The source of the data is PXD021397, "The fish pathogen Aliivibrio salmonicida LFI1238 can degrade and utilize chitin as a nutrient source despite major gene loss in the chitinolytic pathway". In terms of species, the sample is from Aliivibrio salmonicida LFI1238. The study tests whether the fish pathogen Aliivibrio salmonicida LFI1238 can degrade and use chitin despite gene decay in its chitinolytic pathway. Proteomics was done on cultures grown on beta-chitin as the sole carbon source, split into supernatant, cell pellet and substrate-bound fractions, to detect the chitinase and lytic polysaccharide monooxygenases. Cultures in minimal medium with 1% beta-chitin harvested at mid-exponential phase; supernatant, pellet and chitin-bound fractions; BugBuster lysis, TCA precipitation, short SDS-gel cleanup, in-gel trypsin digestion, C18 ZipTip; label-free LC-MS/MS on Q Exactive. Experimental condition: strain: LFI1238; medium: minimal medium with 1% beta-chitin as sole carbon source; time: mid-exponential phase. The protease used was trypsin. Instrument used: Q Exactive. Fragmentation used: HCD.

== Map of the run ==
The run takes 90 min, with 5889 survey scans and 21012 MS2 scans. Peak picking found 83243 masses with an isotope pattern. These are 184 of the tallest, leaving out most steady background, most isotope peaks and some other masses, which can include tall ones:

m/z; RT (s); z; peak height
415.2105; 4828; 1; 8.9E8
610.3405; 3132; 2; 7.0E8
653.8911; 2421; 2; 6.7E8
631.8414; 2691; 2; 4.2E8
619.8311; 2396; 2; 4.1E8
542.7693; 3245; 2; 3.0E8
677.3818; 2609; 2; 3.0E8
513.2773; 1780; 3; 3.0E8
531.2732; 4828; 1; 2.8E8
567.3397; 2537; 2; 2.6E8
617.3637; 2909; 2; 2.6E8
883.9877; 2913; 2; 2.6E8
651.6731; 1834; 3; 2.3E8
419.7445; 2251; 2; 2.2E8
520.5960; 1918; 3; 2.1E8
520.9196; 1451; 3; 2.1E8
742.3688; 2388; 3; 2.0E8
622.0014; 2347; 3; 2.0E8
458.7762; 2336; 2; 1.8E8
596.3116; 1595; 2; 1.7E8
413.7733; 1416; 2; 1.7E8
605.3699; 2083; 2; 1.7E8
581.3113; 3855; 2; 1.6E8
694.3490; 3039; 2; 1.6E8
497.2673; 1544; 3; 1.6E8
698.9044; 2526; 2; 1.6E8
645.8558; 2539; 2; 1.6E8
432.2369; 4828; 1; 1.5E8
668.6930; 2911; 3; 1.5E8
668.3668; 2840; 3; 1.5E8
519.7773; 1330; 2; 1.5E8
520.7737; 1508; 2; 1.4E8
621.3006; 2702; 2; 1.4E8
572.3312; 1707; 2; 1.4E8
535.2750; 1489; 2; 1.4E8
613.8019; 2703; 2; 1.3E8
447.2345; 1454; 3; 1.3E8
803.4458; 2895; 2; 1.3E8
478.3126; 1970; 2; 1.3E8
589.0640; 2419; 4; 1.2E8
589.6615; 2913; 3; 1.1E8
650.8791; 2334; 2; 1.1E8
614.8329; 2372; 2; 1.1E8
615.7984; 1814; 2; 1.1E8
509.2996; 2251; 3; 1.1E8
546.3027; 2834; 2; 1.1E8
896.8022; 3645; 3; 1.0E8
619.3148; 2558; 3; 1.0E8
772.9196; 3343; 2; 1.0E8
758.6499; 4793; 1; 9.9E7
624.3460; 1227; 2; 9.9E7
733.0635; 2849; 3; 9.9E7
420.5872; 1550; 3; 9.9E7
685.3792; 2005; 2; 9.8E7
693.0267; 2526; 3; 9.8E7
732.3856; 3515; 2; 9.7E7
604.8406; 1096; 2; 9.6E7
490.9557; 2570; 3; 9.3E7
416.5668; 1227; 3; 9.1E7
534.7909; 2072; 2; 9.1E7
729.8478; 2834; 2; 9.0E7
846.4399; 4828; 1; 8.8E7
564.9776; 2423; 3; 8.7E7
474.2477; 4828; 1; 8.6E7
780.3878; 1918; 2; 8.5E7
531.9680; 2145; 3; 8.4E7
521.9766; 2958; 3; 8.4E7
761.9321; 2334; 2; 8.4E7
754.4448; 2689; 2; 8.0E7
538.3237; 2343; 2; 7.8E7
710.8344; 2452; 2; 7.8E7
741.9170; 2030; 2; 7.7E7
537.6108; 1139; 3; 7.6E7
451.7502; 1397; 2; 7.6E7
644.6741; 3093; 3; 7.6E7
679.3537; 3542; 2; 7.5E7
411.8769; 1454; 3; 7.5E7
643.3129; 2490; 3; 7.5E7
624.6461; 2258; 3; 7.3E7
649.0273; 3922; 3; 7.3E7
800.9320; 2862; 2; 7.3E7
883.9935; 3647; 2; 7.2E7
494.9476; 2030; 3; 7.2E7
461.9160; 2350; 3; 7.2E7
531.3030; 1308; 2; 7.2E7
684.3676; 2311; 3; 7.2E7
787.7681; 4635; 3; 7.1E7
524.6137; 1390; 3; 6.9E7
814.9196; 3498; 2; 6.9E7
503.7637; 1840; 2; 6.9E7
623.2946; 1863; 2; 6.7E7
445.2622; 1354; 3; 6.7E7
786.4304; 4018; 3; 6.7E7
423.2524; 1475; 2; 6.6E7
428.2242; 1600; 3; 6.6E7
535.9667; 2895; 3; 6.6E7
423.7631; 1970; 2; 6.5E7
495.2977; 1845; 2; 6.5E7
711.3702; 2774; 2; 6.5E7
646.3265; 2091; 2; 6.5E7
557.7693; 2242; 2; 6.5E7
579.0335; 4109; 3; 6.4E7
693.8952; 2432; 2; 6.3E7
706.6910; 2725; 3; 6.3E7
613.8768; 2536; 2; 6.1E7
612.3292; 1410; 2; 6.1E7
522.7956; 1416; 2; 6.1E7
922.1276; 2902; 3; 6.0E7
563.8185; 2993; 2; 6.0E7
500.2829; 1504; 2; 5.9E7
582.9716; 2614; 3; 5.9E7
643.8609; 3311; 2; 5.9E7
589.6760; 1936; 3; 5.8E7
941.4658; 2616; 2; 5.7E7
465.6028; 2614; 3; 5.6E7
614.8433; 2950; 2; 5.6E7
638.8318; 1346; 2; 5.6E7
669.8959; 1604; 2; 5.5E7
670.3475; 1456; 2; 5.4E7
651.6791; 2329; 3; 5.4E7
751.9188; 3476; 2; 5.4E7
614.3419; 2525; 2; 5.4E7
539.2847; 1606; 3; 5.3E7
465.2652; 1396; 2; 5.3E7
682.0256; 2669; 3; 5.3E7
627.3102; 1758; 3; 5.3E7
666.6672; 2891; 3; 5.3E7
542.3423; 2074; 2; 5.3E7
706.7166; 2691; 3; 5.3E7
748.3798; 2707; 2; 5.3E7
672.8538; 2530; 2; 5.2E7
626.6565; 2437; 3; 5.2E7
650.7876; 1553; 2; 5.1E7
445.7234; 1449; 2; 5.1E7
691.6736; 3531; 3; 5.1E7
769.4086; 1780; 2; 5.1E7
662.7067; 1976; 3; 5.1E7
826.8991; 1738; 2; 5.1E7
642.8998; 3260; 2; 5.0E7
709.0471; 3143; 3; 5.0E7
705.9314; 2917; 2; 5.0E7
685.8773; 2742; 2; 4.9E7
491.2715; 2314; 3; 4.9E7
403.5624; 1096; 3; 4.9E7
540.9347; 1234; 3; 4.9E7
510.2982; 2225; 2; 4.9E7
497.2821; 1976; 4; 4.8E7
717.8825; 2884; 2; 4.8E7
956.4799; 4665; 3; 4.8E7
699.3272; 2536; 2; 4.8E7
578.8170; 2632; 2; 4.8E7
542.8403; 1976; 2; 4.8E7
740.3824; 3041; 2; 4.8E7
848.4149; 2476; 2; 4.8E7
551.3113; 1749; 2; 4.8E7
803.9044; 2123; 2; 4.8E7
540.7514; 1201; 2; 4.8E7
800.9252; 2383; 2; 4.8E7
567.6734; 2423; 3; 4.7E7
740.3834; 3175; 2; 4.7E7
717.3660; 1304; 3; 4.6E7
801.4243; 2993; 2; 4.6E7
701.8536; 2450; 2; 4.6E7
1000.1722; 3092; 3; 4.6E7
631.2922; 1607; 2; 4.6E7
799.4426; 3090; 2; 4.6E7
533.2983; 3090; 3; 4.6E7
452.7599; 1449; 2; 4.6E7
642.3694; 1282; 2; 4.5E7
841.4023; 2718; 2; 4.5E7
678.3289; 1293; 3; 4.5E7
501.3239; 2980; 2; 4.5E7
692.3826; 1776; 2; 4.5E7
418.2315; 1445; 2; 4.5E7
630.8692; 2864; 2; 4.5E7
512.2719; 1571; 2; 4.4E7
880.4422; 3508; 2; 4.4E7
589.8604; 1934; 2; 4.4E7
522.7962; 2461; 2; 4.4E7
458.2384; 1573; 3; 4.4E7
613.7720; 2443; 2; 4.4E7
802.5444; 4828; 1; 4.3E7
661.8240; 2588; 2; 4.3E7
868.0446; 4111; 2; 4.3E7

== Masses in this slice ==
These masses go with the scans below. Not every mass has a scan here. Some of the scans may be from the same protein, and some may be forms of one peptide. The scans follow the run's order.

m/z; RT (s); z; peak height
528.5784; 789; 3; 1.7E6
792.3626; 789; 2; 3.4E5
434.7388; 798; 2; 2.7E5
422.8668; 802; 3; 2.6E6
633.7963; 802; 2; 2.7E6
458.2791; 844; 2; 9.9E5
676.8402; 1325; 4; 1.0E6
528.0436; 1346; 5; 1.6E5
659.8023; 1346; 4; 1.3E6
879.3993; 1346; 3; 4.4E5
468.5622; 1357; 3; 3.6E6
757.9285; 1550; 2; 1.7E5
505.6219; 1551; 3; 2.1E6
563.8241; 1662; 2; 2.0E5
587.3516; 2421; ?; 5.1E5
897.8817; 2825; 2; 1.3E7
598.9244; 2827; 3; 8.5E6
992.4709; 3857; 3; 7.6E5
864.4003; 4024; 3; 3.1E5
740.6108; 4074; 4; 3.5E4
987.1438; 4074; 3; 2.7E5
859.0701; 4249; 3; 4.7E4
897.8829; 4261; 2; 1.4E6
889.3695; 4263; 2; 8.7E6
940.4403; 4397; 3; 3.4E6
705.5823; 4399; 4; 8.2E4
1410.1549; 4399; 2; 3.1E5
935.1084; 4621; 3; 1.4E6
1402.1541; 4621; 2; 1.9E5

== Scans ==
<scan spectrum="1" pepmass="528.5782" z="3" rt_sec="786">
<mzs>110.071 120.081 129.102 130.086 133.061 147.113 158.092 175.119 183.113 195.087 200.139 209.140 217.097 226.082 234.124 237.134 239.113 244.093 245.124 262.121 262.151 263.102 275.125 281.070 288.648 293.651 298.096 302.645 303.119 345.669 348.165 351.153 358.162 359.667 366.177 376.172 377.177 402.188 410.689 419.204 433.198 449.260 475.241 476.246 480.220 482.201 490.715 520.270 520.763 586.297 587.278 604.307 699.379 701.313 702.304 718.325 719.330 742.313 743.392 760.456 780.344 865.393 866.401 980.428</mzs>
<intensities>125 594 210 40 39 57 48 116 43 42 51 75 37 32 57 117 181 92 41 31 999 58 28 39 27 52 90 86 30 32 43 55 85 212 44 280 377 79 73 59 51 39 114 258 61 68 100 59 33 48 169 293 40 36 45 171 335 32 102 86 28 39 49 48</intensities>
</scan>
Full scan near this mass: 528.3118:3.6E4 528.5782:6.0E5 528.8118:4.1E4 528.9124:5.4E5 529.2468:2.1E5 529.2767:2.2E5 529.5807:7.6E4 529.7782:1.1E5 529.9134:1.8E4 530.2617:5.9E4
Rank 1: THHVENFDQVDSR (prob. 0.99)
From: Putative outer membrane protein (VSAL_I0165, B6EPC2)
Fragment matches:
mz,ion
262.15,y2
120.08,imm F
377.18,y3
719.33,y6
604.31,y5
376.17,b3
476.25,y4
359.67,b6(2+)
239.11,b2
718.33,b6
587.28,y5-NH3
110.07,imm H
237.13,internal HV
175.12,y1
475.24,b4
490.72,b8(2+)
244.09,internal EN
302.65,b5(2+)
358.16,b3-H2O
209.14,internal HV-CO
482.20,b8-NH3(2+)
480.22,internal HVEN
263.10,internal FD
351.15,b6-NH3(2+)
293.65,y5-H2O(2+)
433.20,b7(2+)
866.40,y7
158.09,y1-NH3
586.30,y5-H2O
980.43,b8
702.30,y6-NH3
366.18,internal HVE
348.17,internal HVE-H2O
245.12,y2-NH3
865.39,b7
226.08,internal EN-H2O
275.13,internal HH

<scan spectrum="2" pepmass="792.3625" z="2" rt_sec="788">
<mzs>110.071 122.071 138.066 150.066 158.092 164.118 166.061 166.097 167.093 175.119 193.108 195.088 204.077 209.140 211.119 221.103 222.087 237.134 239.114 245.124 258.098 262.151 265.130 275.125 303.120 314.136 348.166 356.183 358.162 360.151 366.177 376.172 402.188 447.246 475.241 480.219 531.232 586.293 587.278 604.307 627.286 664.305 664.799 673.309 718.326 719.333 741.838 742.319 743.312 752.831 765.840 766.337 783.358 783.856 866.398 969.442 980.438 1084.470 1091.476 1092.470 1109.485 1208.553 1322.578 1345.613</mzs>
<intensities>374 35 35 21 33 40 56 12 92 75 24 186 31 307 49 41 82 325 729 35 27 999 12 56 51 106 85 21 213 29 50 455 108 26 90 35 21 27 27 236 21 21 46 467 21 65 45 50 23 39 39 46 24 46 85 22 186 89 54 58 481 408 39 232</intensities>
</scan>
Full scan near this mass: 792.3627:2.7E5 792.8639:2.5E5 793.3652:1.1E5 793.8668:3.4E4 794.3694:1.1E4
The same neutral mass as scan 1, at another charge and at about the same time. Shared peaks include that scan's b3, b4, b6, y1, y2, y5, y6 and y7.
Rank 1: THHVENFDQVDSR (prob. 0.99)
From: Putative outer membrane protein (VSAL_I0165, B6EPC2)
Fragment matches:
mz,ion
262.15,y2
239.11,b2
1109.49,y9
673.31,y11(2+)
376.17,b3
1208.55,y10
110.07,imm H
237.13,internal HV
209.14,internal HV-CO
604.31,y5
1345.61,y11
358.16,b3-H2O
475.24,b4
866.40,y7
348.17,internal HVE-H2O
175.12,y1
719.33,y6
1092.47,y9-H2O iso1
275.13,internal HH
1091.48,y9-H2O
366.18,internal HVE
211.12,a2
664.80,y11-NH3(2+)
783.86,parent-NH3(2+)
741.84,y12(2+)
221.10,b2-H2O
1322.58,b11
480.22,internal HVEN
245.12,y2-NH3
158.09,y1-NH3
360.15,y3-NH3
586.29,y5-H2O
587.28,y5-NH3
447.25,a4
783.36,parent-H2O(2+)
664.31,y11-H2O(2+)
718.33,b6

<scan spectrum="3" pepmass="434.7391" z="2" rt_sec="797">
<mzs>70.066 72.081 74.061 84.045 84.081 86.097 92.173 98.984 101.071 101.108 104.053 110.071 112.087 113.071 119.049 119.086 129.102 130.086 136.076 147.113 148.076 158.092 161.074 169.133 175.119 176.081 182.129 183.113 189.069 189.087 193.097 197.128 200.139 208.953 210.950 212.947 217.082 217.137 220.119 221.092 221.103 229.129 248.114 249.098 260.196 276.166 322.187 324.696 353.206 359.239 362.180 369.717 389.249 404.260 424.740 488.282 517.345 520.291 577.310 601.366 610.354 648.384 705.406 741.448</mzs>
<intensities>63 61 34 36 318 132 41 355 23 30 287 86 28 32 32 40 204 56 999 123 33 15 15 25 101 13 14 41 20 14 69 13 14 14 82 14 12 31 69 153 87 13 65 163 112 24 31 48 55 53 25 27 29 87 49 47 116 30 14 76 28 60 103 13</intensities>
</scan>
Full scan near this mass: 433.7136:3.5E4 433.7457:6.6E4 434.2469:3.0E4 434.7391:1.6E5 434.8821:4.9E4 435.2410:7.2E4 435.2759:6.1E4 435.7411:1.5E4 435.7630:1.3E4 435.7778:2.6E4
Rank 1: YGMLTRK (prob. 0.99)
From: Putative outer membrane protein (VSAL_I0165, B6EPC2)
Fragment matches:
mz,ion
136.08,imm Y
84.08,imm K-NH3
104.05,imm M
129.10,y1-H2O
221.09,b2
86.10,imm L/I
147.11,y1
517.35,y4
705.41,y6
404.26,y3
193.10,a2
648.38,y5
130.09,y1-NH3
353.21,y6(2+)
324.70,y5(2+)
74.06,imm T
101.11,imm K
112.09,imm R-NH3
189.07,internal GM
161.07,internal GM-CO

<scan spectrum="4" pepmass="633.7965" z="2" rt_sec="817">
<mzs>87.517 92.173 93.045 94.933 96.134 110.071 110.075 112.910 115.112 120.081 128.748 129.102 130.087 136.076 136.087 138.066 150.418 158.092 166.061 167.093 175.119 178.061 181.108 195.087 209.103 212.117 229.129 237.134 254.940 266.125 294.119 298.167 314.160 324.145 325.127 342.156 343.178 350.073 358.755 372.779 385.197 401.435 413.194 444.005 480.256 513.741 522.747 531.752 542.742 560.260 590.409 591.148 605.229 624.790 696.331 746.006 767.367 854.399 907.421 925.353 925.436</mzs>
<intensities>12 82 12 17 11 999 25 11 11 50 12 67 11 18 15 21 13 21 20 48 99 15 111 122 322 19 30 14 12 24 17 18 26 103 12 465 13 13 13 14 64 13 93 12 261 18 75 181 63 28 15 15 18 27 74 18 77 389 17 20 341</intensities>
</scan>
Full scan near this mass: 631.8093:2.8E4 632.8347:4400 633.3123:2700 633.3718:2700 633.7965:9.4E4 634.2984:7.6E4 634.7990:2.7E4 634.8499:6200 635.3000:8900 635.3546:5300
Rank 1: FGHASATDYAAR (prob. 0.99)
From: Putative outer membrane protein (VSAL_I0165, B6EPC2)
Fragment matches:
mz,ion
110.07,imm H
342.16,b3
854.40,y8
925.44,y9
209.10,internal HA
480.26,y4
531.75,y10(2+)
195.09,internal GH
181.11,internal HA-CO
324.15,b3-H2O
175.12,y1
413.19,b4
767.37,y7
522.75,y10-H2O(2+)
696.33,y6
385.20,a4
120.08,imm F
167.09,internal GH-CO
229.13,y2-NH3
560.26,y11(2+)
624.79,parent-H2O(2+)
314.16,a3
266.13,internal GHA
158.09,y1-NH3
136.08,imm Y
907.42,y9-H2O

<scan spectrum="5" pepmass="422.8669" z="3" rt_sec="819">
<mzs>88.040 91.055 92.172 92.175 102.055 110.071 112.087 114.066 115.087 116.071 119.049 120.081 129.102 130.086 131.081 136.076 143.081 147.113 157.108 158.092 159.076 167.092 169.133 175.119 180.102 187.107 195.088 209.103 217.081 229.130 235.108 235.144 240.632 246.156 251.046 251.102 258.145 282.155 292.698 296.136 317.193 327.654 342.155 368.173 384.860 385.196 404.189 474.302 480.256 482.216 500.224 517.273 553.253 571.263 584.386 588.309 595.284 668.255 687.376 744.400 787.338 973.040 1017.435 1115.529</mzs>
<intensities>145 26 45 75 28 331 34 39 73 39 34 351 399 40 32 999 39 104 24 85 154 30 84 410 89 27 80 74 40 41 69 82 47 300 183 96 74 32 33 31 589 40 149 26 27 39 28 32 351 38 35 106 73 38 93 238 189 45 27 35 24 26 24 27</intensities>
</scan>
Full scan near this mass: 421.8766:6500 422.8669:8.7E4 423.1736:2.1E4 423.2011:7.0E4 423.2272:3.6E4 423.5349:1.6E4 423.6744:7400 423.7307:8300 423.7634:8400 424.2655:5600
Same neutral mass as scan 4, at another charge and at about the same time. The peaks in common include scan 4's b3, y1 and y4.
Rank 1: FGHASATDYAAR (prob. 0.99)
From: Putative outer membrane protein (VSAL_I0165, B6EPC2)
Fragment matches:
mz,ion
136.08,imm Y
317.19,y3
175.12,y1
120.08,imm F
480.26,y4
110.07,imm H
246.16,y2
595.28,y5
159.08,internal AS
342.16,b3
88.04,imm D
158.09,y1-NH3
195.09,internal GH
209.10,internal HA
115.09,internal AA-CO
553.25,b6-H2O
235.11,internal YA
240.63,y4(2+)
229.13,y2-NH3
327.65,b7-H2O(2+)
217.08,internal TD
143.08,internal AA
482.22,b5-H2O
571.26,b6
500.22,b5
112.09,imm R-NH3
131.08,internal AS-CO
296.14,internal HAS
167.09,internal GH-CO
157.11,y1-H2O
787.34,b8

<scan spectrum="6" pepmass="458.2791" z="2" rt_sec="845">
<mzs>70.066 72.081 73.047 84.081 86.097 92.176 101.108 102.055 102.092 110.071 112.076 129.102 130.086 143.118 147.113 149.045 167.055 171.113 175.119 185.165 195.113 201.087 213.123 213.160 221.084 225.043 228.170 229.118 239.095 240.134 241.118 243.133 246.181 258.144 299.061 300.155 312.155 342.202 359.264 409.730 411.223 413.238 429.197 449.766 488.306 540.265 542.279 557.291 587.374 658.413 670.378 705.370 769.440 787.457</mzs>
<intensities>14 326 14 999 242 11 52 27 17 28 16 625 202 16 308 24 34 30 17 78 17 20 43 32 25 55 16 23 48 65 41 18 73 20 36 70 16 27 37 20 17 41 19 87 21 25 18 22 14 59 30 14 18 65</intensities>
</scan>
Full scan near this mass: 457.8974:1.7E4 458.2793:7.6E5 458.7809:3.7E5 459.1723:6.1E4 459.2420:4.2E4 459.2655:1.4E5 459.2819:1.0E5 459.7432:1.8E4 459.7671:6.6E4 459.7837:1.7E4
Rank 1: KEAVELVK (prob. 0.99)
From: Putative outer membrane protein (VSAL_I0165, B6EPC2)
Fragment matches:
mz,ion
84.08,imm K-NH3
129.10,y1-H2O
72.08,imm V
147.11,y1
86.10,imm L/I
130.09,y1-NH3
449.77,parent-NH3(2+)
185.17,internal LV-CO
246.18,y2
300.16,internal EAV
787.46,y7
240.13,b2-H2O
658.41,y6
101.11,a1
241.12,b2-NH3
413.24,internal AVEL
359.26,y3
213.16,internal LV
171.11,internal AV
670.38,b6
102.06,imm E
342.20,internal VEL
540.27,b5-NH3
229.12,internal VE
557.29,b5
488.31,y4
201.09,internal EA
258.14,b2
429.20,internal EAVE
243.13,internal EL
769.44,b7
411.22,b4-NH3
312.16,b3-NH3
228.17,y2-H2O
143.12,internal AV-CO
587.37,y5

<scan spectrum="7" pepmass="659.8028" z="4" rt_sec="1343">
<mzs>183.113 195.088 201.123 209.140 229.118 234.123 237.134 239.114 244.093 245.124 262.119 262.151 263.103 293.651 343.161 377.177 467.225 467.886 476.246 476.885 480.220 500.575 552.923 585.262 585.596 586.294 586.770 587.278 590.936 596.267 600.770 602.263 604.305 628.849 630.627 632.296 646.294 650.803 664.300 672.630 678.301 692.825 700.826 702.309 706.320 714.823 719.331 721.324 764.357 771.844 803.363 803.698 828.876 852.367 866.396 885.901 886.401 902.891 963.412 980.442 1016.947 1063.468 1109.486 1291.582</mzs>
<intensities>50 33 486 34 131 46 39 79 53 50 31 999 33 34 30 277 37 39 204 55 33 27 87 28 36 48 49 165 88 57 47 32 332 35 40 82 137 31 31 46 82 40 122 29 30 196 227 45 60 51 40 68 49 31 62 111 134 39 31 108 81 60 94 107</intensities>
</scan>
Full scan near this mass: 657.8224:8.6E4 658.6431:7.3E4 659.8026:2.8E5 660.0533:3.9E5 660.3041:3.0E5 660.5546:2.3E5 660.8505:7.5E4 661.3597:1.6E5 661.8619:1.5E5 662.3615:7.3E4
Relative to scan 1, this peptide measures about 1052.47 Da heavier. Recurring here: scan 1's y2, y3, y4, y5, y6 and y7. Shifted by that mass, divided by the ion's charge: scan 1's b2 to 1291.58 (b10 here), b5(2+) to 828.88 (b13(2+) here), b6(2+) to 885.90 (b14(2+) here), b8(2+) to 1016.95 (b16(2+) here).
Rank 1: DLTHEWDRTHHVENFDQVDSR (prob. 0.99)
From: Putative outer membrane protein (VSAL_I0165, B6EPC2)
Fragment matches:
mz,ion
262.15,y2
201.12,a2
604.31,y5
377.18,y3
719.33,y6
476.25,y4
714.82,b11(2+)
587.28,y5-NH3
646.29,b10(2+)
886.40,b14(2+) iso1
229.12,b2
885.90,b14(2+)
980.44,y8
1291.58,b10
1109.49,y9
590.94,b14(3+)
552.92,b13(3+)
678.30,b16(3+)
1016.95,b16(2+)
239.11,internal TH
803.70,y19(3+) iso1
866.40,y7
764.36,b12(2+)
596.27,b5
476.89,b11(3+)
244.09,internal EN
245.12,y2-NH3
828.88,b13(2+)
586.29,y5-H2O
234.12,internal NF-CO
803.36,y19(3+)
237.13,internal HV
467.23,b4
209.14,internal HV-CO
293.65,y5-H2O(2+)
263.10,internal FD
480.22,internal HVEN
664.30,y11-H2O(2+)
963.41,y8-NH3
262.12,internal NF
343.16,internal VEN
702.31,y6-NH3

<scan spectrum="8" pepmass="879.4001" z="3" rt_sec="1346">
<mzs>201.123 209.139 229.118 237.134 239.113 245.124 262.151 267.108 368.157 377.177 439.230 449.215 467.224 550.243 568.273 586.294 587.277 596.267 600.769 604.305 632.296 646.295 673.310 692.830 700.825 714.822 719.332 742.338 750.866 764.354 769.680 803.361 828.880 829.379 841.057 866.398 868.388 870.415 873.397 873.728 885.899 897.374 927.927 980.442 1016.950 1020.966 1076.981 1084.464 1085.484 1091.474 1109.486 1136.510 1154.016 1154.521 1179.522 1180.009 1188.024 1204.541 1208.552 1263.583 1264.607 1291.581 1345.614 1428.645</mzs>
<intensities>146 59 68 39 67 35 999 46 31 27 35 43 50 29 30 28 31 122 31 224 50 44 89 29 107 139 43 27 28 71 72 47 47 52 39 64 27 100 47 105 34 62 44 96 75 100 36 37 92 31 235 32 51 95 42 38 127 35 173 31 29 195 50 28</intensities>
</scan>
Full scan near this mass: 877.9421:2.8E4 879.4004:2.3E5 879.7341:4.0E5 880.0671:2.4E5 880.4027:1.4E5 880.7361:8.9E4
Same neutral mass as scan 7, at another charge and at about the same time. Recurring here: that scan's y2, y3, y5, y6, y7, y8, y9 and y19(3+).
Rank 1: DLTHEWDRTHHVENFDQVDSR (prob. 0.99)
From: Putative outer membrane protein (VSAL_I0165, B6EPC2)
Fragment matches:
mz,ion
262.15,y2
1109.49,y9
604.31,y5
1291.58,b10
1208.55,y10
201.12,a2
714.82,b11(2+)
1188.02,b19(2+)
596.27,b5
873.73,parent-NH3(3+)
870.42,y14(2+)
1020.97,y16(2+)
980.44,y8
1154.52,b9
1085.48,y17(2+)
673.31,y11(2+)
1016.95,b16(2+)
769.68,y18(3+)
764.35,b12(2+)
229.12,b2
239.11,internal TH
866.40,y7
897.37,b7
209.14,internal HV-CO
829.38,b13(2+) iso1
1154.02,y18(2+)
467.22,b4
1345.61,y11
873.40,parent-H2O(3+)
803.36,y19(3+)
828.88,b13(2+)
267.11,internal HE
927.93,y15(2+)
646.30,b10(2+)
719.33,y6
449.22,b4-H2O
841.06,y20(3+)
237.13,internal HV
1076.98,y17-NH3(2+)
439.23,a4
1204.54,y19(2+)
245.12,y2-NH3
885.90,b14(2+)
1136.51,b9-H2O
1091.47,y9-H2O
587.28,y5-NH3
1263.58,a10
368.16,internal THE
568.27,a5
1428.65,b11
586.29,y5-H2O
377.18,y3

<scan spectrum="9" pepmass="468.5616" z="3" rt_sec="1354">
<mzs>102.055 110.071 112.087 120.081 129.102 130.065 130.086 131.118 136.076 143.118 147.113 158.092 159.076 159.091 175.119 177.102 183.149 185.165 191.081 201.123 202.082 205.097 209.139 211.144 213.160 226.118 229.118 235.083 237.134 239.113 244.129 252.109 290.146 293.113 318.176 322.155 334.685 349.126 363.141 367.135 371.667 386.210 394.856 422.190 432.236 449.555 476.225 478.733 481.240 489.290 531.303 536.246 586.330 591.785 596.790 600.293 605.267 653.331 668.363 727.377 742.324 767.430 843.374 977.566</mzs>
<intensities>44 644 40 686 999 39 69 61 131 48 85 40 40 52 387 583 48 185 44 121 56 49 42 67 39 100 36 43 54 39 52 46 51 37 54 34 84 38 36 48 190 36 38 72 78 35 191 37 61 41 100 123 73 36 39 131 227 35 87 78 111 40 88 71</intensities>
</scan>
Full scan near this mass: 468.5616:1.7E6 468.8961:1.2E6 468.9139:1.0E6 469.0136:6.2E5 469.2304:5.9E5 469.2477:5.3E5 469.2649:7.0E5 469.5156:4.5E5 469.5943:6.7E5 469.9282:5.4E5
Rank 1: GFKDLTHEWDR (prob. 0.99)
From: Putative outer membrane protein (VSAL_I0165, B6EPC2)
Fragment matches:
mz,ion
120.08,imm F
110.07,imm H
177.10,a2
175.12,y1
605.27,y4
476.23,y3
371.67,y5(2+)
600.29,y9(2+)
536.25,y8(2+)
201.12,internal DL-CO
742.32,y5
843.37,y6
422.19,y6(2+)
481.24,internal LTHE
244.13,internal KD
159.09,imm W
290.15,y2
205.10,b2
102.06,imm E
158.09,y1-NH3
112.09,imm R-NH3
239.11,internal TH
478.73,y7(2+)
591.79,y9-NH3(2+)
229.12,internal DL
449.56,y10(3+)

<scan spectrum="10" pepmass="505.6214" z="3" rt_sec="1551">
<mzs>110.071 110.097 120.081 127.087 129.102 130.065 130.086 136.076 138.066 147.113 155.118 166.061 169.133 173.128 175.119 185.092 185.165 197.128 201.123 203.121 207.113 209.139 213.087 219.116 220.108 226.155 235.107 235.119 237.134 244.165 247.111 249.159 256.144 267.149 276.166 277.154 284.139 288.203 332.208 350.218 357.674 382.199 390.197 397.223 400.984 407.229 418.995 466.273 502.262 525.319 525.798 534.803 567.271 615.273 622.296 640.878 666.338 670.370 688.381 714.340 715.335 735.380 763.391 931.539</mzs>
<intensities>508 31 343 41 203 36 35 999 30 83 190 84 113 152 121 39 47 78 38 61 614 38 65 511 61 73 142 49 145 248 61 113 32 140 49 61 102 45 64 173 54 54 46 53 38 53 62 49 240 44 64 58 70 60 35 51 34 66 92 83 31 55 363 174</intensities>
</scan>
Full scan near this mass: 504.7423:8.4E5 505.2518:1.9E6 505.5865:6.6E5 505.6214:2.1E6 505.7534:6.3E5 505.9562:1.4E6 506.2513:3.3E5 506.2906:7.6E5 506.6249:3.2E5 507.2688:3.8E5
Rank 1: AYLVHPWLKYPK (prob. 0.99)
From: Putative outer membrane protein (VSAL_I0165, B6EPC2)
Fragment matches:
mz,ion
136.08,imm Y
207.11,a2
110.07,imm H
244.17,y2
129.10,y1-H2O
931.54,y7
350.22,internal LVH
235.11,b2
688.38,internal PWLKY
147.11,y1
226.16,y2-H2O
534.80,y8(2+)
407.23,y3
397.22,internal PWL
640.88,y10(2+)
466.27,y7(2+)
525.32,internal PWLK
130.09,y1-NH3

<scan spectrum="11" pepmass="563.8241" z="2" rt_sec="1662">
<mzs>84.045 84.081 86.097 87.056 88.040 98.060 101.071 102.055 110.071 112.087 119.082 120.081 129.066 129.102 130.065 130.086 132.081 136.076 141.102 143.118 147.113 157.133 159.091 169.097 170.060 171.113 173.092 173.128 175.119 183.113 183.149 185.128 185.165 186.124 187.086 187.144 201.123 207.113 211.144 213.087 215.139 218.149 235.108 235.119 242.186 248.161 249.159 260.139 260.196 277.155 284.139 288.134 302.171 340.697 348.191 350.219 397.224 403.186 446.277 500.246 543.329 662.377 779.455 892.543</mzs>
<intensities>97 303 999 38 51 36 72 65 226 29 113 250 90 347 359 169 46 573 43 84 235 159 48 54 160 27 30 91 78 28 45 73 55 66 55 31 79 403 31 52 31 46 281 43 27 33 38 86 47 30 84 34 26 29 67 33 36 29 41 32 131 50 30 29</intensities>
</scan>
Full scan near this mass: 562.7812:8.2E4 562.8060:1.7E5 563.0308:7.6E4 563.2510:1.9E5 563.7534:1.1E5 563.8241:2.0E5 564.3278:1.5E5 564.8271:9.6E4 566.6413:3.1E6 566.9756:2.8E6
Compared with scan 10, the neutral mass is about 388.21 Da lighter. The peaks in common include scan 10's b2 and y1. Moved by the same mass, divided by the ion's charge: that scan's y7 to 543.33 (y4 here), y8(2+) to 340.70 (y5(2+) here).
Rank 1: AYLVHPWLK (prob. 0.99)
From: Putative outer membrane protein (VSAL_I0165, B6EPC2)
Fragment matches:
mz,ion
86.10,imm L/I
136.08,imm Y
207.11,a2
129.10,y1-H2O
84.08,imm K-NH3
235.11,b2
147.11,y1
110.07,imm H
130.09,y1-NH3
543.33,y4
284.14,internal PW
348.19,b3
159.09,imm W
260.20,y2
235.12,internal HP
446.28,y3
249.16,internal YL-CO
397.22,internal PWL
350.22,internal LVH
779.46,y6
277.16,internal YL
892.54,y7
340.70,y5(2+)
242.19,y2-H2O

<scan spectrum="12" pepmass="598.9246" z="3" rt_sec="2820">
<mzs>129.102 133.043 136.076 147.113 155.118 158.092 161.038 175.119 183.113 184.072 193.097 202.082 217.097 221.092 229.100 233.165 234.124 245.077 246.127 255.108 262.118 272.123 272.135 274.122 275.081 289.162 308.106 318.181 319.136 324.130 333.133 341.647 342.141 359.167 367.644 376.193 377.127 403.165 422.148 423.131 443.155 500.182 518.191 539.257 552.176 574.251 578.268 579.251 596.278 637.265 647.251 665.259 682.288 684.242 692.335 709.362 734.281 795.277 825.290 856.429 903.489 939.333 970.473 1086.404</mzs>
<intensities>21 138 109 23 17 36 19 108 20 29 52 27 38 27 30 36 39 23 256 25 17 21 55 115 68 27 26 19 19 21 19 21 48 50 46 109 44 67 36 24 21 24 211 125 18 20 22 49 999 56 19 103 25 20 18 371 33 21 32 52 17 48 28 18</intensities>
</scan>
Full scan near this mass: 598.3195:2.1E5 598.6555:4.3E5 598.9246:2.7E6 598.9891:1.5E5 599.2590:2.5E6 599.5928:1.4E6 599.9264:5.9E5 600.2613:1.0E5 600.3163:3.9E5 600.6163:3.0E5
Rank 1: C[Carbamidomethyl]IEDFC[Carbamidomethyl]NFLGYSNR (prob. 0.99)
From: Putative outer membrane protein (VSAL_I0165, B6EPC2)
Fragment matches:
mz,ion
596.28,y5
709.36,y6
246.13,a2
518.19,b4
133.04,a1
539.26,y4
274.12,b2
376.19,y3
136.08,imm Y
175.12,y1
665.26,b5
275.08,internal C[Carbamidomethyl]N
403.17,b3
637.27,a5
272.14,y2-NH3
193.10,internal GY-CO
856.43,y7
359.17,y3-NH3
579.25,y5-NH3
939.33,b7
234.12,internal NF-CO
422.15,internal FC[Carbamidomethyl]N
158.09,y1-NH3
825.29,b6
184.07,internal SN-H2O
970.47,y8
202.08,internal SN
221.09,internal GY
289.16,y2
308.11,internal FC[Carbamidomethyl]
423.13,internal DFC[Carbamidomethyl]
500.18,b4-H2O
245.08,internal ED
578.27,y5-H2O
318.18,internal FLG
647.25,b5-H2O
692.34,y6-NH3
1086.40,b8
552.18,internal EDFC[Carbamidomethyl]
262.12,internal NF

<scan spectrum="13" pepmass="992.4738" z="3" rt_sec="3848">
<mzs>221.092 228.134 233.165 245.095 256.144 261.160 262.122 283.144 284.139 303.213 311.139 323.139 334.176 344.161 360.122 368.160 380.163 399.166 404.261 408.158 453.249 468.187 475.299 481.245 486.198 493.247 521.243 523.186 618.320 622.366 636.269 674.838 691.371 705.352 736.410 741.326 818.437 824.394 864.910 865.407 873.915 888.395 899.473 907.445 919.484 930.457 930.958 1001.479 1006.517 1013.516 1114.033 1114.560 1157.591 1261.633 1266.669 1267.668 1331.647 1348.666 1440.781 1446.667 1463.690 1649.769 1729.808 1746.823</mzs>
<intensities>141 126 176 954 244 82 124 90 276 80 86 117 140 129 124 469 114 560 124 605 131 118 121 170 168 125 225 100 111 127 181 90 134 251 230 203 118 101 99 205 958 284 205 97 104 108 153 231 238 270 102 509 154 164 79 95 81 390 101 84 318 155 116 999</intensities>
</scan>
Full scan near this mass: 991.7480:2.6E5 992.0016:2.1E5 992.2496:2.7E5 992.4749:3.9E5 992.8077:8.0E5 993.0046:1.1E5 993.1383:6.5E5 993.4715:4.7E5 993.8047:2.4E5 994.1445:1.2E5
Rank 1: IDPM[Oxidation]YLGYFIPWDSFTNYNFATKR (prob. 0.99)
From: Putative outer membrane protein (VSAL_I0165, B6EPC2)
Fragment matches:
mz,ion
1746.82,y14
873.92,y14(2+)
245.10,internal PM[Oxidation]
408.16,internal PM[Oxidation]Y
399.17,internal PWD
1114.56,y9
368.16,internal GYF
1348.67,y11
1463.69,y12
284.14,internal PW
1013.52,y8
256.14,internal PW-CO
736.41,y6
521.24,internal PM[Oxidation]YL
899.47,y7
865.41,y14-NH3(2+)
741.33,internal PM[Oxidation]YLGY
636.27,b5
233.17,internal FI-CO
481.25,internal LGYF
486.20,internal PWDS
1261.63,y10
1649.77,y13
930.96,y15(2+) iso1
221.09,internal GY
334.18,internal YLG
622.37,y5
404.26,y3
360.12,internal DPM[Oxidation]
475.30,y4
1729.81,y14-NH3
930.46,y15(2+)
1114.03,y18(2+)
523.19,internal DPM[Oxidation]Y
864.91,y14-H2O(2+)
674.84,y11(2+)
283.14,internal YF-CO
311.14,internal YF
1446.67,y12-NH3
261.16,internal FI
1331.65,y11-NH3
303.21,y2

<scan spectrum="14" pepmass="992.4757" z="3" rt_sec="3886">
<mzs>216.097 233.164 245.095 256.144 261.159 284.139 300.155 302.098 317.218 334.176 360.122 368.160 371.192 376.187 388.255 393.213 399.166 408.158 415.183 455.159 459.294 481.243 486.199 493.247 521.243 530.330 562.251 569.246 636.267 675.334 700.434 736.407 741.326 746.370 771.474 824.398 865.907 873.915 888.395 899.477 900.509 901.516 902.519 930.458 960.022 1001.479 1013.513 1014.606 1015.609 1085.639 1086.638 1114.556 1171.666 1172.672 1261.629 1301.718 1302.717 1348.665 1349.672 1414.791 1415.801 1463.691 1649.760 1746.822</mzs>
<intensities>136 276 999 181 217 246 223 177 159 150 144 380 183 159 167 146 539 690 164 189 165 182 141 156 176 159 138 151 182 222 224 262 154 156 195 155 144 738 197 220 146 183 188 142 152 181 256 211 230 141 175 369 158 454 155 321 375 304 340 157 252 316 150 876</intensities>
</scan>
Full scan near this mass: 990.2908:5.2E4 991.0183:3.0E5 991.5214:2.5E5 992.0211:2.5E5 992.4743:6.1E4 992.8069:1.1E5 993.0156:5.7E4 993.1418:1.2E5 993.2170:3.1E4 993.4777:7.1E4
Same precursor as scan 13. The peaks in common include that scan's y9, y10, y11, y12, y13, y14, y14(2+) and y15(2+).
Rank 1: IDPM[Oxidation]YLGYFIPWDSFTNYNFATKR (prob. 0.90)
From: Putative outer membrane protein (VSAL_I0165, B6EPC2)
Fragment matches:
mz,ion
1746.82,y14
873.92,y14(2+)
408.16,internal PM[Oxidation]Y
399.17,internal PWD
368.16,internal GYF
1114.56,y9
1349.67,y11 iso1
1463.69,y12
1348.67,y11
736.41,y6
1013.51,y8
899.48,y7
481.24,internal LGYF
636.27,b5
521.24,internal PM[Oxidation]YL
1261.63,y10
741.33,internal PM[Oxidation]YLGY
1649.76,y13
334.18,internal YLG
360.12,internal DPM[Oxidation]
930.46,y15(2+)
486.20,internal PWDS
Probable co-eluting peptide: ISGYM[Oxidation]LESALEAGLAAAGLK, 2+, precursor 991.02. Ions: y3 317.22, y4 388.26, y5 459.29, y6 530.33, y8 700.43, y9 771.47, y10 900.51, y13 1171.67

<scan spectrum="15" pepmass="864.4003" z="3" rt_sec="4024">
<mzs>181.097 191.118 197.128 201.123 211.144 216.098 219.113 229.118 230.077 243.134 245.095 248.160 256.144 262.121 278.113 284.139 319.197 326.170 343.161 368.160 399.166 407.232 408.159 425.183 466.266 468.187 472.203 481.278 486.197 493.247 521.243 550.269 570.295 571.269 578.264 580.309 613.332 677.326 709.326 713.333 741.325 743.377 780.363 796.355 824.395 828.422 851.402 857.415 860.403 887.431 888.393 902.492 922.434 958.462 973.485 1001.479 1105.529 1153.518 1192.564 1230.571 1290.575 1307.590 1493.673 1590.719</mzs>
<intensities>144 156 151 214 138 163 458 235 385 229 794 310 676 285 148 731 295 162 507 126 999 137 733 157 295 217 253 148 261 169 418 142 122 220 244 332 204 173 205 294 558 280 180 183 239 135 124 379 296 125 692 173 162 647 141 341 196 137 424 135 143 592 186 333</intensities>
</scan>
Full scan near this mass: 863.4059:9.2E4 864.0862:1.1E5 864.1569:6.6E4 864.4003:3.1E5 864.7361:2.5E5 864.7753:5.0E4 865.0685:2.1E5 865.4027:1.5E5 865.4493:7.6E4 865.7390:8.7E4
Rank 1: PM[Oxidation]YLGYFIPWDSFTNYNFATK (prob. 0.98)
From: Putative outer membrane protein (VSAL_I0165, B6EPC2)
Fragment matches:
mz,ion
399.17,internal PWD
245.10,b2
408.16,b3
284.14,internal PW
888.39,b7
256.14,internal PW-CO
958.46,y8
1307.59,y11
741.33,b6
219.11,internal FA
1192.56,y10
521.24,b4
857.42,y7
1001.48,b8
1590.72,y13
580.31,y5
248.16,y2
860.40,a7
466.27,y4
319.20,y3
713.33,a6
743.38,y6
486.20,internal PWDS
578.26,b5
824.40,b7-CH4SO
1105.53,y9
1493.67,y12
677.33,b6-CH4SO
493.25,a4
216.10,internal TN
425.18,internal YNF
191.12,internal FA-CO
278.11,internal NY
181.10,b2-CH4SO
550.27,a5
973.49,a8
211.14,internal IP
368.16,internal GYF

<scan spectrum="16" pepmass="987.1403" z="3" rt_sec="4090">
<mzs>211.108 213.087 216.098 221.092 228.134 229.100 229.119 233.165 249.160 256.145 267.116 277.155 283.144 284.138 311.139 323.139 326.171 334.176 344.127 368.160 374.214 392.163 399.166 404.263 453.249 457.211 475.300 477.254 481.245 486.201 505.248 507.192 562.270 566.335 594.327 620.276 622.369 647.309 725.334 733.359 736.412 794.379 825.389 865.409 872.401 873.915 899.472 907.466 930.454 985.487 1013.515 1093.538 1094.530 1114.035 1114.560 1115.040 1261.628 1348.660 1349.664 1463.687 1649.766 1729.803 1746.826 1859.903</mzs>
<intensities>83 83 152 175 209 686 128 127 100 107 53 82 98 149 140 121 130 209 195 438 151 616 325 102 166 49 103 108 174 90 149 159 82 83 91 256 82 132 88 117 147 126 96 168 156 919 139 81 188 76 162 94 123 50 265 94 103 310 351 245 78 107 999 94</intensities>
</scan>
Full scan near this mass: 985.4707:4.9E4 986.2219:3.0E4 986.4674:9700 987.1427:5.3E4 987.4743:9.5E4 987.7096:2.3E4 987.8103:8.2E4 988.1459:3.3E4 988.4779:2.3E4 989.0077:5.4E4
Compared with scan 13, this peptide measures about 16.00 Da lighter. Shared peaks include that scan's y10, y11, y12, y13, y14, y14(2+), y15(2+) and y18(2+). Moved by the same mass: scan 13's b5 to 620.28.
Rank 1: IDPMYLGYFIPWDSFTNYNFATKR (prob. 0.99)
From: Putative outer membrane protein (VSAL_I0165, B6EPC2)
Fragment matches:
mz,ion
1746.83,y14
873.92,y14(2+)
229.10,internal PM
392.16,internal PMY
368.16,internal GYF
1349.66,y11 iso1
399.17,internal PWD
1348.66,y11
1114.56,y9
620.28,b5
1463.69,y12
334.18,internal YLG
344.13,internal DPM
930.45,y15(2+)
221.09,internal GY
481.25,internal LGYF
865.41,y14-NH3(2+)
1013.52,y8
507.19,internal DPMY
216.10,internal TN
505.25,internal PMYL
284.14,internal PW
736.41,y6
311.14,internal YF
899.47,y7
326.17,b3
229.12,b2
733.36,b6
256.15,internal PW-CO
1729.80,y14-NH3
475.30,y4
1261.63,y10
404.26,y3
249.16,internal YL-CO
283.14,internal YF-CO
825.39,y13(2+)
1859.90,y15
486.20,internal PWDS
725.33,internal PMYLGY
213.09,internal DP
211.11,b2-H2O
562.27,internal PMYLG
622.37,y5
277.16,internal YL
1649.77,y13
1114.04,y18(2+)
457.21,b4

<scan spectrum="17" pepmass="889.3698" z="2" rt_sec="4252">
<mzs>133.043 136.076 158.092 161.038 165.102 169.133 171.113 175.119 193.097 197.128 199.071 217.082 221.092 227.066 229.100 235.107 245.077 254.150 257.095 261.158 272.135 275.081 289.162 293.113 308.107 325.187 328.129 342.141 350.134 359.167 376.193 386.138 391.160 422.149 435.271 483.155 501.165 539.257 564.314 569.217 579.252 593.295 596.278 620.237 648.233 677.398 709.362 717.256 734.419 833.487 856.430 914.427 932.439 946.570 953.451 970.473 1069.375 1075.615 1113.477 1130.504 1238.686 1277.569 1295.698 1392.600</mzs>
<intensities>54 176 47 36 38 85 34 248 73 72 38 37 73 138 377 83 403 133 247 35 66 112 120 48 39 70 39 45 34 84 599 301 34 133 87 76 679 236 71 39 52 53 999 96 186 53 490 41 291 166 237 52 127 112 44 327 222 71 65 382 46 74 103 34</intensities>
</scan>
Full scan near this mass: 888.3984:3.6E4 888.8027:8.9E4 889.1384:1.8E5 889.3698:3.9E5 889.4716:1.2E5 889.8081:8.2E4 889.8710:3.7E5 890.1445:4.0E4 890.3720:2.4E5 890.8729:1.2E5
Relative to scan 12, the neutral mass is about 17.03 Da lighter. The peaks in common include that scan's y1, y2, y3, y4, y5, y6, y7 and y8. Moved by the same mass: scan 12's b2 to 257.10, b3 to 386.14, b4 to 501.17, b5 to 648.23, b8 to 1069.38.
Rank 1: C[Pyro-carbamidomethyl]IEDFC[Carbamidomethyl]NFLGYSNR (prob. 0.75)
From: Putative outer membrane protein (VSAL_I0165, B6EPC2), if the peptide is right
Fragment matches:
mz,ion
596.28,y5
501.17,b4
376.19,y3
709.36,y6
245.08,internal ED
1130.50,y9
229.10,a2
970.47,y8
386.14,b3
175.12,y1
257.10,b2
856.43,y7
539.26,y4
1069.38,b8
648.23,b5
136.08,imm Y
227.07,internal ED-H2O
422.15,internal FC[Carbamidomethyl]N
289.16,y2
275.08,internal C[Carbamidomethyl]N
620.24,a5
359.17,y3-NH3
483.16,b4-H2O
1277.57,y10
193.10,internal GY-CO
221.09,internal GY
272.14,y2-NH3
1113.48,y9-NH3
133.04,imm C(cam)
579.25,y5-NH3
158.09,y1-NH3
953.45,y8-NH3
569.22,internal FC[Carbamidomethyl]NF
308.11,internal FC[Carbamidomethyl]
217.08,internal ED-CO
261.16,internal FL
1392.60,y11
171.11,internal LG

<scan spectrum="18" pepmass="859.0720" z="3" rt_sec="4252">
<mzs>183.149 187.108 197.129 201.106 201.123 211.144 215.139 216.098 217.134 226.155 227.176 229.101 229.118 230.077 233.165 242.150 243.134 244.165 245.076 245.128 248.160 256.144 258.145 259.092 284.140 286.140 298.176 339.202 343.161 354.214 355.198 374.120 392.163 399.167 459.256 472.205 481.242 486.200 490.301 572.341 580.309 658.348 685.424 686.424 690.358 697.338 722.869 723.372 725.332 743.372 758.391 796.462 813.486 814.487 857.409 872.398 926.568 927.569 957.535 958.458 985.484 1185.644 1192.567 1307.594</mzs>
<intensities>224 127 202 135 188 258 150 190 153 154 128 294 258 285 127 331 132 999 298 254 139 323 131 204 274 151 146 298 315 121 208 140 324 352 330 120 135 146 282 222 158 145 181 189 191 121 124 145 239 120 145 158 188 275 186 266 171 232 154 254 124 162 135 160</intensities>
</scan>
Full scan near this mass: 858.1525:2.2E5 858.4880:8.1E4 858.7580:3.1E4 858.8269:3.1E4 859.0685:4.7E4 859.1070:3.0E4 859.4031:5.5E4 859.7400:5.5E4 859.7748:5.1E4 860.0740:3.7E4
Relative to scan 15, this peptide measures about 15.98 Da lighter. Shared peaks include that scan's y2, y5, y6, y7, y8, y10 and y11. Shifted by that mass: scan 15's b3 to 392.16, b6 to 725.33, b7 to 872.40, b8 to 985.48.
Rank 1: PMYLGYFIPWDSFTNYNFATK (prob. 0.99)
From: Putative outer membrane protein (VSAL_I0165, B6EPC2)
Fragment matches:
mz,ion
392.16,b3
229.10,b2
872.40,b7
958.46,y8
725.33,b6
857.41,y7
1307.59,y11
580.31,y5
248.16,y2
201.11,a2
1192.57,y10
985.48,b8
697.34,a6
743.37,y6

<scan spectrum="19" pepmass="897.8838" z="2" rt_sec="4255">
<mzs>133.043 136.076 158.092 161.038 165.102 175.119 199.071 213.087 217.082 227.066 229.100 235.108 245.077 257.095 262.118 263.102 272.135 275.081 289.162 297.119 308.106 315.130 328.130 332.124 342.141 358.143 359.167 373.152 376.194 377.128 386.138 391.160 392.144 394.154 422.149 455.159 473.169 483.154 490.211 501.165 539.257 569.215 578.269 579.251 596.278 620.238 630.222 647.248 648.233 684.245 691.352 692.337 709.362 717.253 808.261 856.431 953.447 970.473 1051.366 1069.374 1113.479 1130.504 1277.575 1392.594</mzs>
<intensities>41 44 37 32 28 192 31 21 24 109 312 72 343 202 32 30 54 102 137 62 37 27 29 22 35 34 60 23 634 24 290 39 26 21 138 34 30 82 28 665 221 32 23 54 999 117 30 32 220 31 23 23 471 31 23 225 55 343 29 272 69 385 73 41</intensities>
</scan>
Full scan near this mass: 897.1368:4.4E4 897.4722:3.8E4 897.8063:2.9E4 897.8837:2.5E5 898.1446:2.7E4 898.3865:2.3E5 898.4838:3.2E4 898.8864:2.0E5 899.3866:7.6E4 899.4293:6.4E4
The same neutral mass as scan 12, at another charge, but 24 min later. Recurring here: that scan's y1, y2, y3, y4, y5, y6, y7 and y8.
Rank 1: C[Carbamidomethyl]IEDFC[Carbamidomethyl]NFLGYSNR (prob. 0.99)
From: Putative outer membrane protein (VSAL_I0165, B6EPC2)
Fragment matches:
mz,ion
596.28,y5
376.19,y3
709.36,y6
1130.50,y9
245.08,internal ED
970.47,y8
1069.37,b8-NH3
856.43,y7
539.26,y4
175.12,y1
422.15,internal FC[Carbamidomethyl]N
289.16,y2
227.07,internal ED-H2O
275.08,internal C[Carbamidomethyl]N
1277.58,y10
235.11,internal DF-CO
1113.48,y9-NH3
359.17,y3-NH3
953.45,y8-NH3
272.14,y2-NH3
579.25,y5-NH3
136.08,imm Y
133.04,a1
1392.59,y11
308.11,internal FC[Carbamidomethyl]
158.09,y1-NH3
262.12,internal NF
569.22,internal FC[Carbamidomethyl]NF
647.25,b5-H2O
263.10,internal DF
392.14,internal EDF
217.08,internal ED-CO
692.34,y6-NH3
578.27,y5-H2O
691.35,y6-H2O

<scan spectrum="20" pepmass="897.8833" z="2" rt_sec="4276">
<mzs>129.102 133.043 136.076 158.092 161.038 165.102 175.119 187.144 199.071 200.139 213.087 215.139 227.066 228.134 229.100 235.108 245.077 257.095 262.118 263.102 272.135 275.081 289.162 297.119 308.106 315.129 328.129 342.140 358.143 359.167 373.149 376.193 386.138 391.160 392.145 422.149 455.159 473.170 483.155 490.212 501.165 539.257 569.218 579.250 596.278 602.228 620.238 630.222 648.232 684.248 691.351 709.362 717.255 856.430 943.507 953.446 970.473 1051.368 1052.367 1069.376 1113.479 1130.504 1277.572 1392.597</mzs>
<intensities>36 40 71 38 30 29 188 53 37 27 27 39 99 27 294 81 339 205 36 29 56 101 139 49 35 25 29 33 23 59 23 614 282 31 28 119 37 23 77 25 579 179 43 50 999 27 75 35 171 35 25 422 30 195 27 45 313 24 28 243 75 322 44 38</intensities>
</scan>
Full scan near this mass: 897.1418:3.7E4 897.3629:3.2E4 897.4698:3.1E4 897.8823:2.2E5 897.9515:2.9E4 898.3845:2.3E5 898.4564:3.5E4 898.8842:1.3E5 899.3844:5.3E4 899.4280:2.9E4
Same neutral mass as scan 12, in a different charge state, but 24 min later. Recurring here: scan 12's y1, y2, y3, y4, y5, y6, y7 and y8.
Rank 1: C[Carbamidomethyl]IEDFC[Carbamidomethyl]NFLGYSNR (prob. 0.99)
From: Putative outer membrane protein (VSAL_I0165, B6EPC2)
Fragment matches:
mz,ion
596.28,y5
376.19,y3
709.36,y6
245.08,internal ED
1130.50,y9
970.47,y8
1069.38,b8-NH3
856.43,y7
175.12,y1
539.26,y4
289.16,y2
422.15,internal FC[Carbamidomethyl]N
275.08,internal C[Carbamidomethyl]N
227.07,internal ED-H2O
235.11,internal DF-CO
1113.48,y9-NH3
136.08,imm Y
359.17,y3-NH3
272.14,y2-NH3
579.25,y5-NH3
953.45,y8-NH3
1277.57,y10
569.22,internal FC[Carbamidomethyl]NF
133.04,a1
1392.60,y11
158.09,y1-NH3
262.12,internal NF
308.11,internal FC[Carbamidomethyl]
263.10,internal DF
392.15,internal EDF
691.35,y6-H2O

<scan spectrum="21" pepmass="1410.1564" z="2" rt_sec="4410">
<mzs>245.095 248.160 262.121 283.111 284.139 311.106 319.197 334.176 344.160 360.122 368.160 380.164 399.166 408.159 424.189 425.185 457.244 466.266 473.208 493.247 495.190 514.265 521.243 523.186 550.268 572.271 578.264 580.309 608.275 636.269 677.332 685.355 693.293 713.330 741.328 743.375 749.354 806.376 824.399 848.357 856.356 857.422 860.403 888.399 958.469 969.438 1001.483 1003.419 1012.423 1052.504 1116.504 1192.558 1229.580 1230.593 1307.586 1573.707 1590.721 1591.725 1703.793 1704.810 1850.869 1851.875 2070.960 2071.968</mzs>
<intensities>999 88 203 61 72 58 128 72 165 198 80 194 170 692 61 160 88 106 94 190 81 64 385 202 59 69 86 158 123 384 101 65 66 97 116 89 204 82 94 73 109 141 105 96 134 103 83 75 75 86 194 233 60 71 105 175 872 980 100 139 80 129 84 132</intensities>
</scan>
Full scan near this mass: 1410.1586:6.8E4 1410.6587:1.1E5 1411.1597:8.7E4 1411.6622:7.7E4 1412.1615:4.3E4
Relative to scan 13, this peptide measures about 156.10 Da lighter. The peaks in common include scan 13's b5. Shifted by that mass: that scan's y3 to 248.16 (y2 here), y4 to 319.20 (y3 here), y5 to 466.27 (y4 here), y6 to 580.31 (y5 here), y7 to 743.38 (y6 here).
Rank 1: IDPM[Oxidation]YLGYFIPWDSFTNYNFATK (prob. 0.99)
From: Putative outer membrane protein (VSAL_I0165, B6EPC2)
Fragment matches:
mz,ion
1591.73,y13 iso1
1590.72,y13
408.16,internal PM[Oxidation]Y
521.24,internal PM[Oxidation]YL
636.27,b5
1192.56,y10
749.35,b6
523.19,internal DPM[Oxidation]Y
360.12,internal DPM[Oxidation]
1116.50,b9
1573.71,y13-NH3
399.17,internal PWD
425.19,internal YNF
580.31,y5
857.42,y7
1704.81,y14 iso1
958.47,y8
2071.97,y17 iso1
1851.88,y15 iso1
319.20,y3
608.28,a5
741.33,internal PM[Oxidation]YLGY
466.27,y4
1307.59,y11
969.44,b8
1703.79,y14
473.21,b4
743.38,y6
248.16,y2
578.26,internal PM[Oxidation]YLG
1052.50,b9-CH4SO
2070.96,y17
806.38,b7
368.16,internal GYF
1850.87,y15
334.18,internal YLG
1230.59,b10 iso1
572.27,b5-CH4SO
685.36,b6-CH4SO
424.19,internal M[Oxidation]YL
1229.58,b10

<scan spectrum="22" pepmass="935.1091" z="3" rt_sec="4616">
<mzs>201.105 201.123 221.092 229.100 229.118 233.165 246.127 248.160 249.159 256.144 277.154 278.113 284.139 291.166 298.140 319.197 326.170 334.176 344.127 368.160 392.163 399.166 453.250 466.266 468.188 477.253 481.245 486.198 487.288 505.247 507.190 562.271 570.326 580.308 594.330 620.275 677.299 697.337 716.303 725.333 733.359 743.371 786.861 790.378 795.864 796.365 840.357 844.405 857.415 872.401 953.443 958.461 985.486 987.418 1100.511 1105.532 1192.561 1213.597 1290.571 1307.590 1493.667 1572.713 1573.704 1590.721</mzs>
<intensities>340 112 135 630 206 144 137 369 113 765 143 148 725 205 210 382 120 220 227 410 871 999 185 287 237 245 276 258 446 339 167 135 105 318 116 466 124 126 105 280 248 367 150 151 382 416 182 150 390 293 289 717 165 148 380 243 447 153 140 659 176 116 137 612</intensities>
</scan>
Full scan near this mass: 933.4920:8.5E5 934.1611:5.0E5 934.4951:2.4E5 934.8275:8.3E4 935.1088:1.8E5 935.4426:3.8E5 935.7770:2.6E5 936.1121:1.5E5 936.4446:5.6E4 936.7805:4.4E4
Compared with scan 21, this peptide measures about 15.99 Da lighter. Shared peaks include that scan's y4, y5, y6, y7, y8, y10, y11 and y13. Moved by the same mass: that scan's b5 to 620.28, b6 to 733.36, b7 to 790.38, b8 to 953.44, b9 to 1100.51.
Rank 1: IDPMYLGYFIPWDSFTNYNFATK (prob. 0.99)
From: Putative outer membrane protein (VSAL_I0165, B6EPC2)
Fragment matches:
mz,ion
399.17,internal PWD
392.16,internal PMY
256.14,internal PW-CO
284.14,internal PW
958.46,y8
1307.59,y11
229.10,internal PM
1590.72,y13
620.28,b5
1192.56,y10
796.37,y13(2+) iso1
368.16,internal GYF
857.42,y7
319.20,y3
795.86,y13(2+)
1100.51,b9
248.16,y2
743.37,y6
201.11,internal PM-CO
505.25,internal PMYL
580.31,y5
953.44,b8
466.27,y4
725.33,internal PMYLGY
481.25,internal LGYF
486.20,internal PWDS
733.36,b6
1105.53,y9
344.13,internal DPM
334.18,internal YLG
229.12,b2
1493.67,y12
507.19,internal DPMY
1213.60,b10
790.38,b7
786.86,y13-H2O(2+)
278.11,internal NY
277.15,internal YL
1290.57,y11-NH3
1573.70,y13-NH3
221.09,internal GY
562.27,internal PMYLG
326.17,b3
1572.71,y13-H2O
249.16,internal YL-CO
201.12,a2

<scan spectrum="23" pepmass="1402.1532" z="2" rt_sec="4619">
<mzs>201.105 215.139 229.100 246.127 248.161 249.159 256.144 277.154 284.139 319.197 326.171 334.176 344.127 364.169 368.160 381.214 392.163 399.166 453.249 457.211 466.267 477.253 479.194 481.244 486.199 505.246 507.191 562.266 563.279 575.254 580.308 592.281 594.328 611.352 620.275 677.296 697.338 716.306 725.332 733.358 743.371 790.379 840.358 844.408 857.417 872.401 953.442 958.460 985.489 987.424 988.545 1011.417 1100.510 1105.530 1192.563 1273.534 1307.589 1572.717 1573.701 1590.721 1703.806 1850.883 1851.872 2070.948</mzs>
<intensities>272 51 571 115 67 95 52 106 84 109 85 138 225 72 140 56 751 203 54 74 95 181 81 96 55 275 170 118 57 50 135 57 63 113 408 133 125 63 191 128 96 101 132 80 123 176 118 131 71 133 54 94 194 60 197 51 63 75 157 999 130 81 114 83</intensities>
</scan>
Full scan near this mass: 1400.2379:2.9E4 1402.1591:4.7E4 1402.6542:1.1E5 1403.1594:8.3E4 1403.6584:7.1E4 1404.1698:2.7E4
The same neutral mass as scan 22, in a different charge state and at about the same time. The peaks in common include that scan's y5, y6, y7, y8, y9, y10, y11 and y13.
Rank 1: IDPMYLGYFIPWDSFTNYNFATK (prob. 0.99)
From: Putative outer membrane protein (VSAL_I0165, B6EPC2)
Fragment matches:
mz,ion
1590.72,y13
392.16,internal PMY
620.28,b5
505.25,internal PMYL
344.13,internal DPM
399.17,internal PWD
1192.56,y10
1100.51,b9
725.33,internal PMYLGY
507.19,internal DPMY
1573.70,y13-NH3
368.16,internal GYF
334.18,internal YLG
580.31,y5
958.46,y8
1703.81,y14
733.36,b6
857.42,y7
953.44,b8
562.27,internal PMYLG
1851.87,y15 iso1
319.20,y3
790.38,b7
481.24,internal LGYF
743.37,y6
466.27,y4
326.17,b3
2070.95,y17
1850.88,y15
1572.72,y13-H2O
457.21,b4
248.16,y2
1307.59,y11
1105.53,y9
592.28,a5
563.28,y5-NH3
486.20,internal PWDS

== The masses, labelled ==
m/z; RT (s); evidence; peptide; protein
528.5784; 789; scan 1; THHVENFDQVDSR; Putative outer membrane protein (B6EPC2)
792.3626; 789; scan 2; THHVENFDQVDSR; Putative outer membrane protein (B6EPC2)
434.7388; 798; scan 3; YGMLTRK; Putative outer membrane protein (B6EPC2)
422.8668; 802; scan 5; FGHASATDYAAR; Putative outer membrane protein (B6EPC2)
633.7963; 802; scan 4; FGHASATDYAAR; Putative outer membrane protein (B6EPC2)
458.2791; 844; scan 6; KEAVELVK; Putative outer membrane protein (B6EPC2)
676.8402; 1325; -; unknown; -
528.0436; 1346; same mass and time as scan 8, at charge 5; DLTHEWDRTHHVENFDQVDSR; Putative outer membrane protein (B6EPC2)
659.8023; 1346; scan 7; DLTHEWDRTHHVENFDQVDSR; Putative outer membrane protein (B6EPC2)
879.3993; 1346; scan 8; DLTHEWDRTHHVENFDQVDSR; Putative outer membrane protein (B6EPC2)
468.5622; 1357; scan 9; GFKDLTHEWDR; Putative outer membrane protein (B6EPC2)
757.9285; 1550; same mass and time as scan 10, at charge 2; AYLVHPWLKYPK; Putative outer membrane protein (B6EPC2)
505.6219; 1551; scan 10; AYLVHPWLKYPK; Putative outer membrane protein (B6EPC2)
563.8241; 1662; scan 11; AYLVHPWLK; Putative outer membrane protein (B6EPC2)
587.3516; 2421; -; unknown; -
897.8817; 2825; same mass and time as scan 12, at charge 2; C[Carbamidomethyl]IEDFC[Carbamidomethyl]NFLGYSNR; Putative outer membrane protein (B6EPC2)
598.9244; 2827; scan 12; C[Carbamidomethyl]IEDFC[Carbamidomethyl]NFLGYSNR; Putative outer membrane protein (B6EPC2)
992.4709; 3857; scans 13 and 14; IDPM[Oxidation]YLGYFIPWDSFTNYNFATKR; Putative outer membrane protein (B6EPC2)
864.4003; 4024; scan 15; PM[Oxidation]YLGYFIPWDSFTNYNFATK; Putative outer membrane protein (B6EPC2)
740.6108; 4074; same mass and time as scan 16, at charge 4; IDPMYLGYFIPWDSFTNYNFATKR; Putative outer membrane protein (B6EPC2)
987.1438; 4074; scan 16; IDPMYLGYFIPWDSFTNYNFATKR; Putative outer membrane protein (B6EPC2)
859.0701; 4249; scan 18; PMYLGYFIPWDSFTNYNFATK; Putative outer membrane protein (B6EPC2)
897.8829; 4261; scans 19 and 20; C[Carbamidomethyl]IEDFC[Carbamidomethyl]NFLGYSNR; Putative outer membrane protein (B6EPC2)
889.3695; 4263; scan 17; C[Pyro-carbamidomethyl]IEDFC[Carbamidomethyl]NFLGYSNR (uncertain); Putative outer membrane protein (B6EPC2), if the peptide is right
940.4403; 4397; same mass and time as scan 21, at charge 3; IDPM[Oxidation]YLGYFIPWDSFTNYNFATK; Putative outer membrane protein (B6EPC2)
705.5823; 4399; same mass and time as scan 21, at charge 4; IDPM[Oxidation]YLGYFIPWDSFTNYNFATK; Putative outer membrane protein (B6EPC2)
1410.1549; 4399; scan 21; IDPM[Oxidation]YLGYFIPWDSFTNYNFATK; Putative outer membrane protein (B6EPC2)
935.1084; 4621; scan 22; IDPMYLGYFIPWDSFTNYNFATK; Putative outer membrane protein (B6EPC2)
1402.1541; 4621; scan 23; IDPMYLGYFIPWDSFTNYNFATK; Putative outer membrane protein (B6EPC2)

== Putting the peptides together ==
- Scans 1, 2, 3, 4, 5, 6, 7, 8, 9, 10, 11, 12, 13, 14, 15, 16, 18, 19, 20, 21, 22 and 23: 12 peptides of Putative outer membrane protein (VSAL_I0165, B6EPC2). These scans cover residues 228-299, 303-316 and 326-339 of its 367 residues. Scan 17 may belong here too.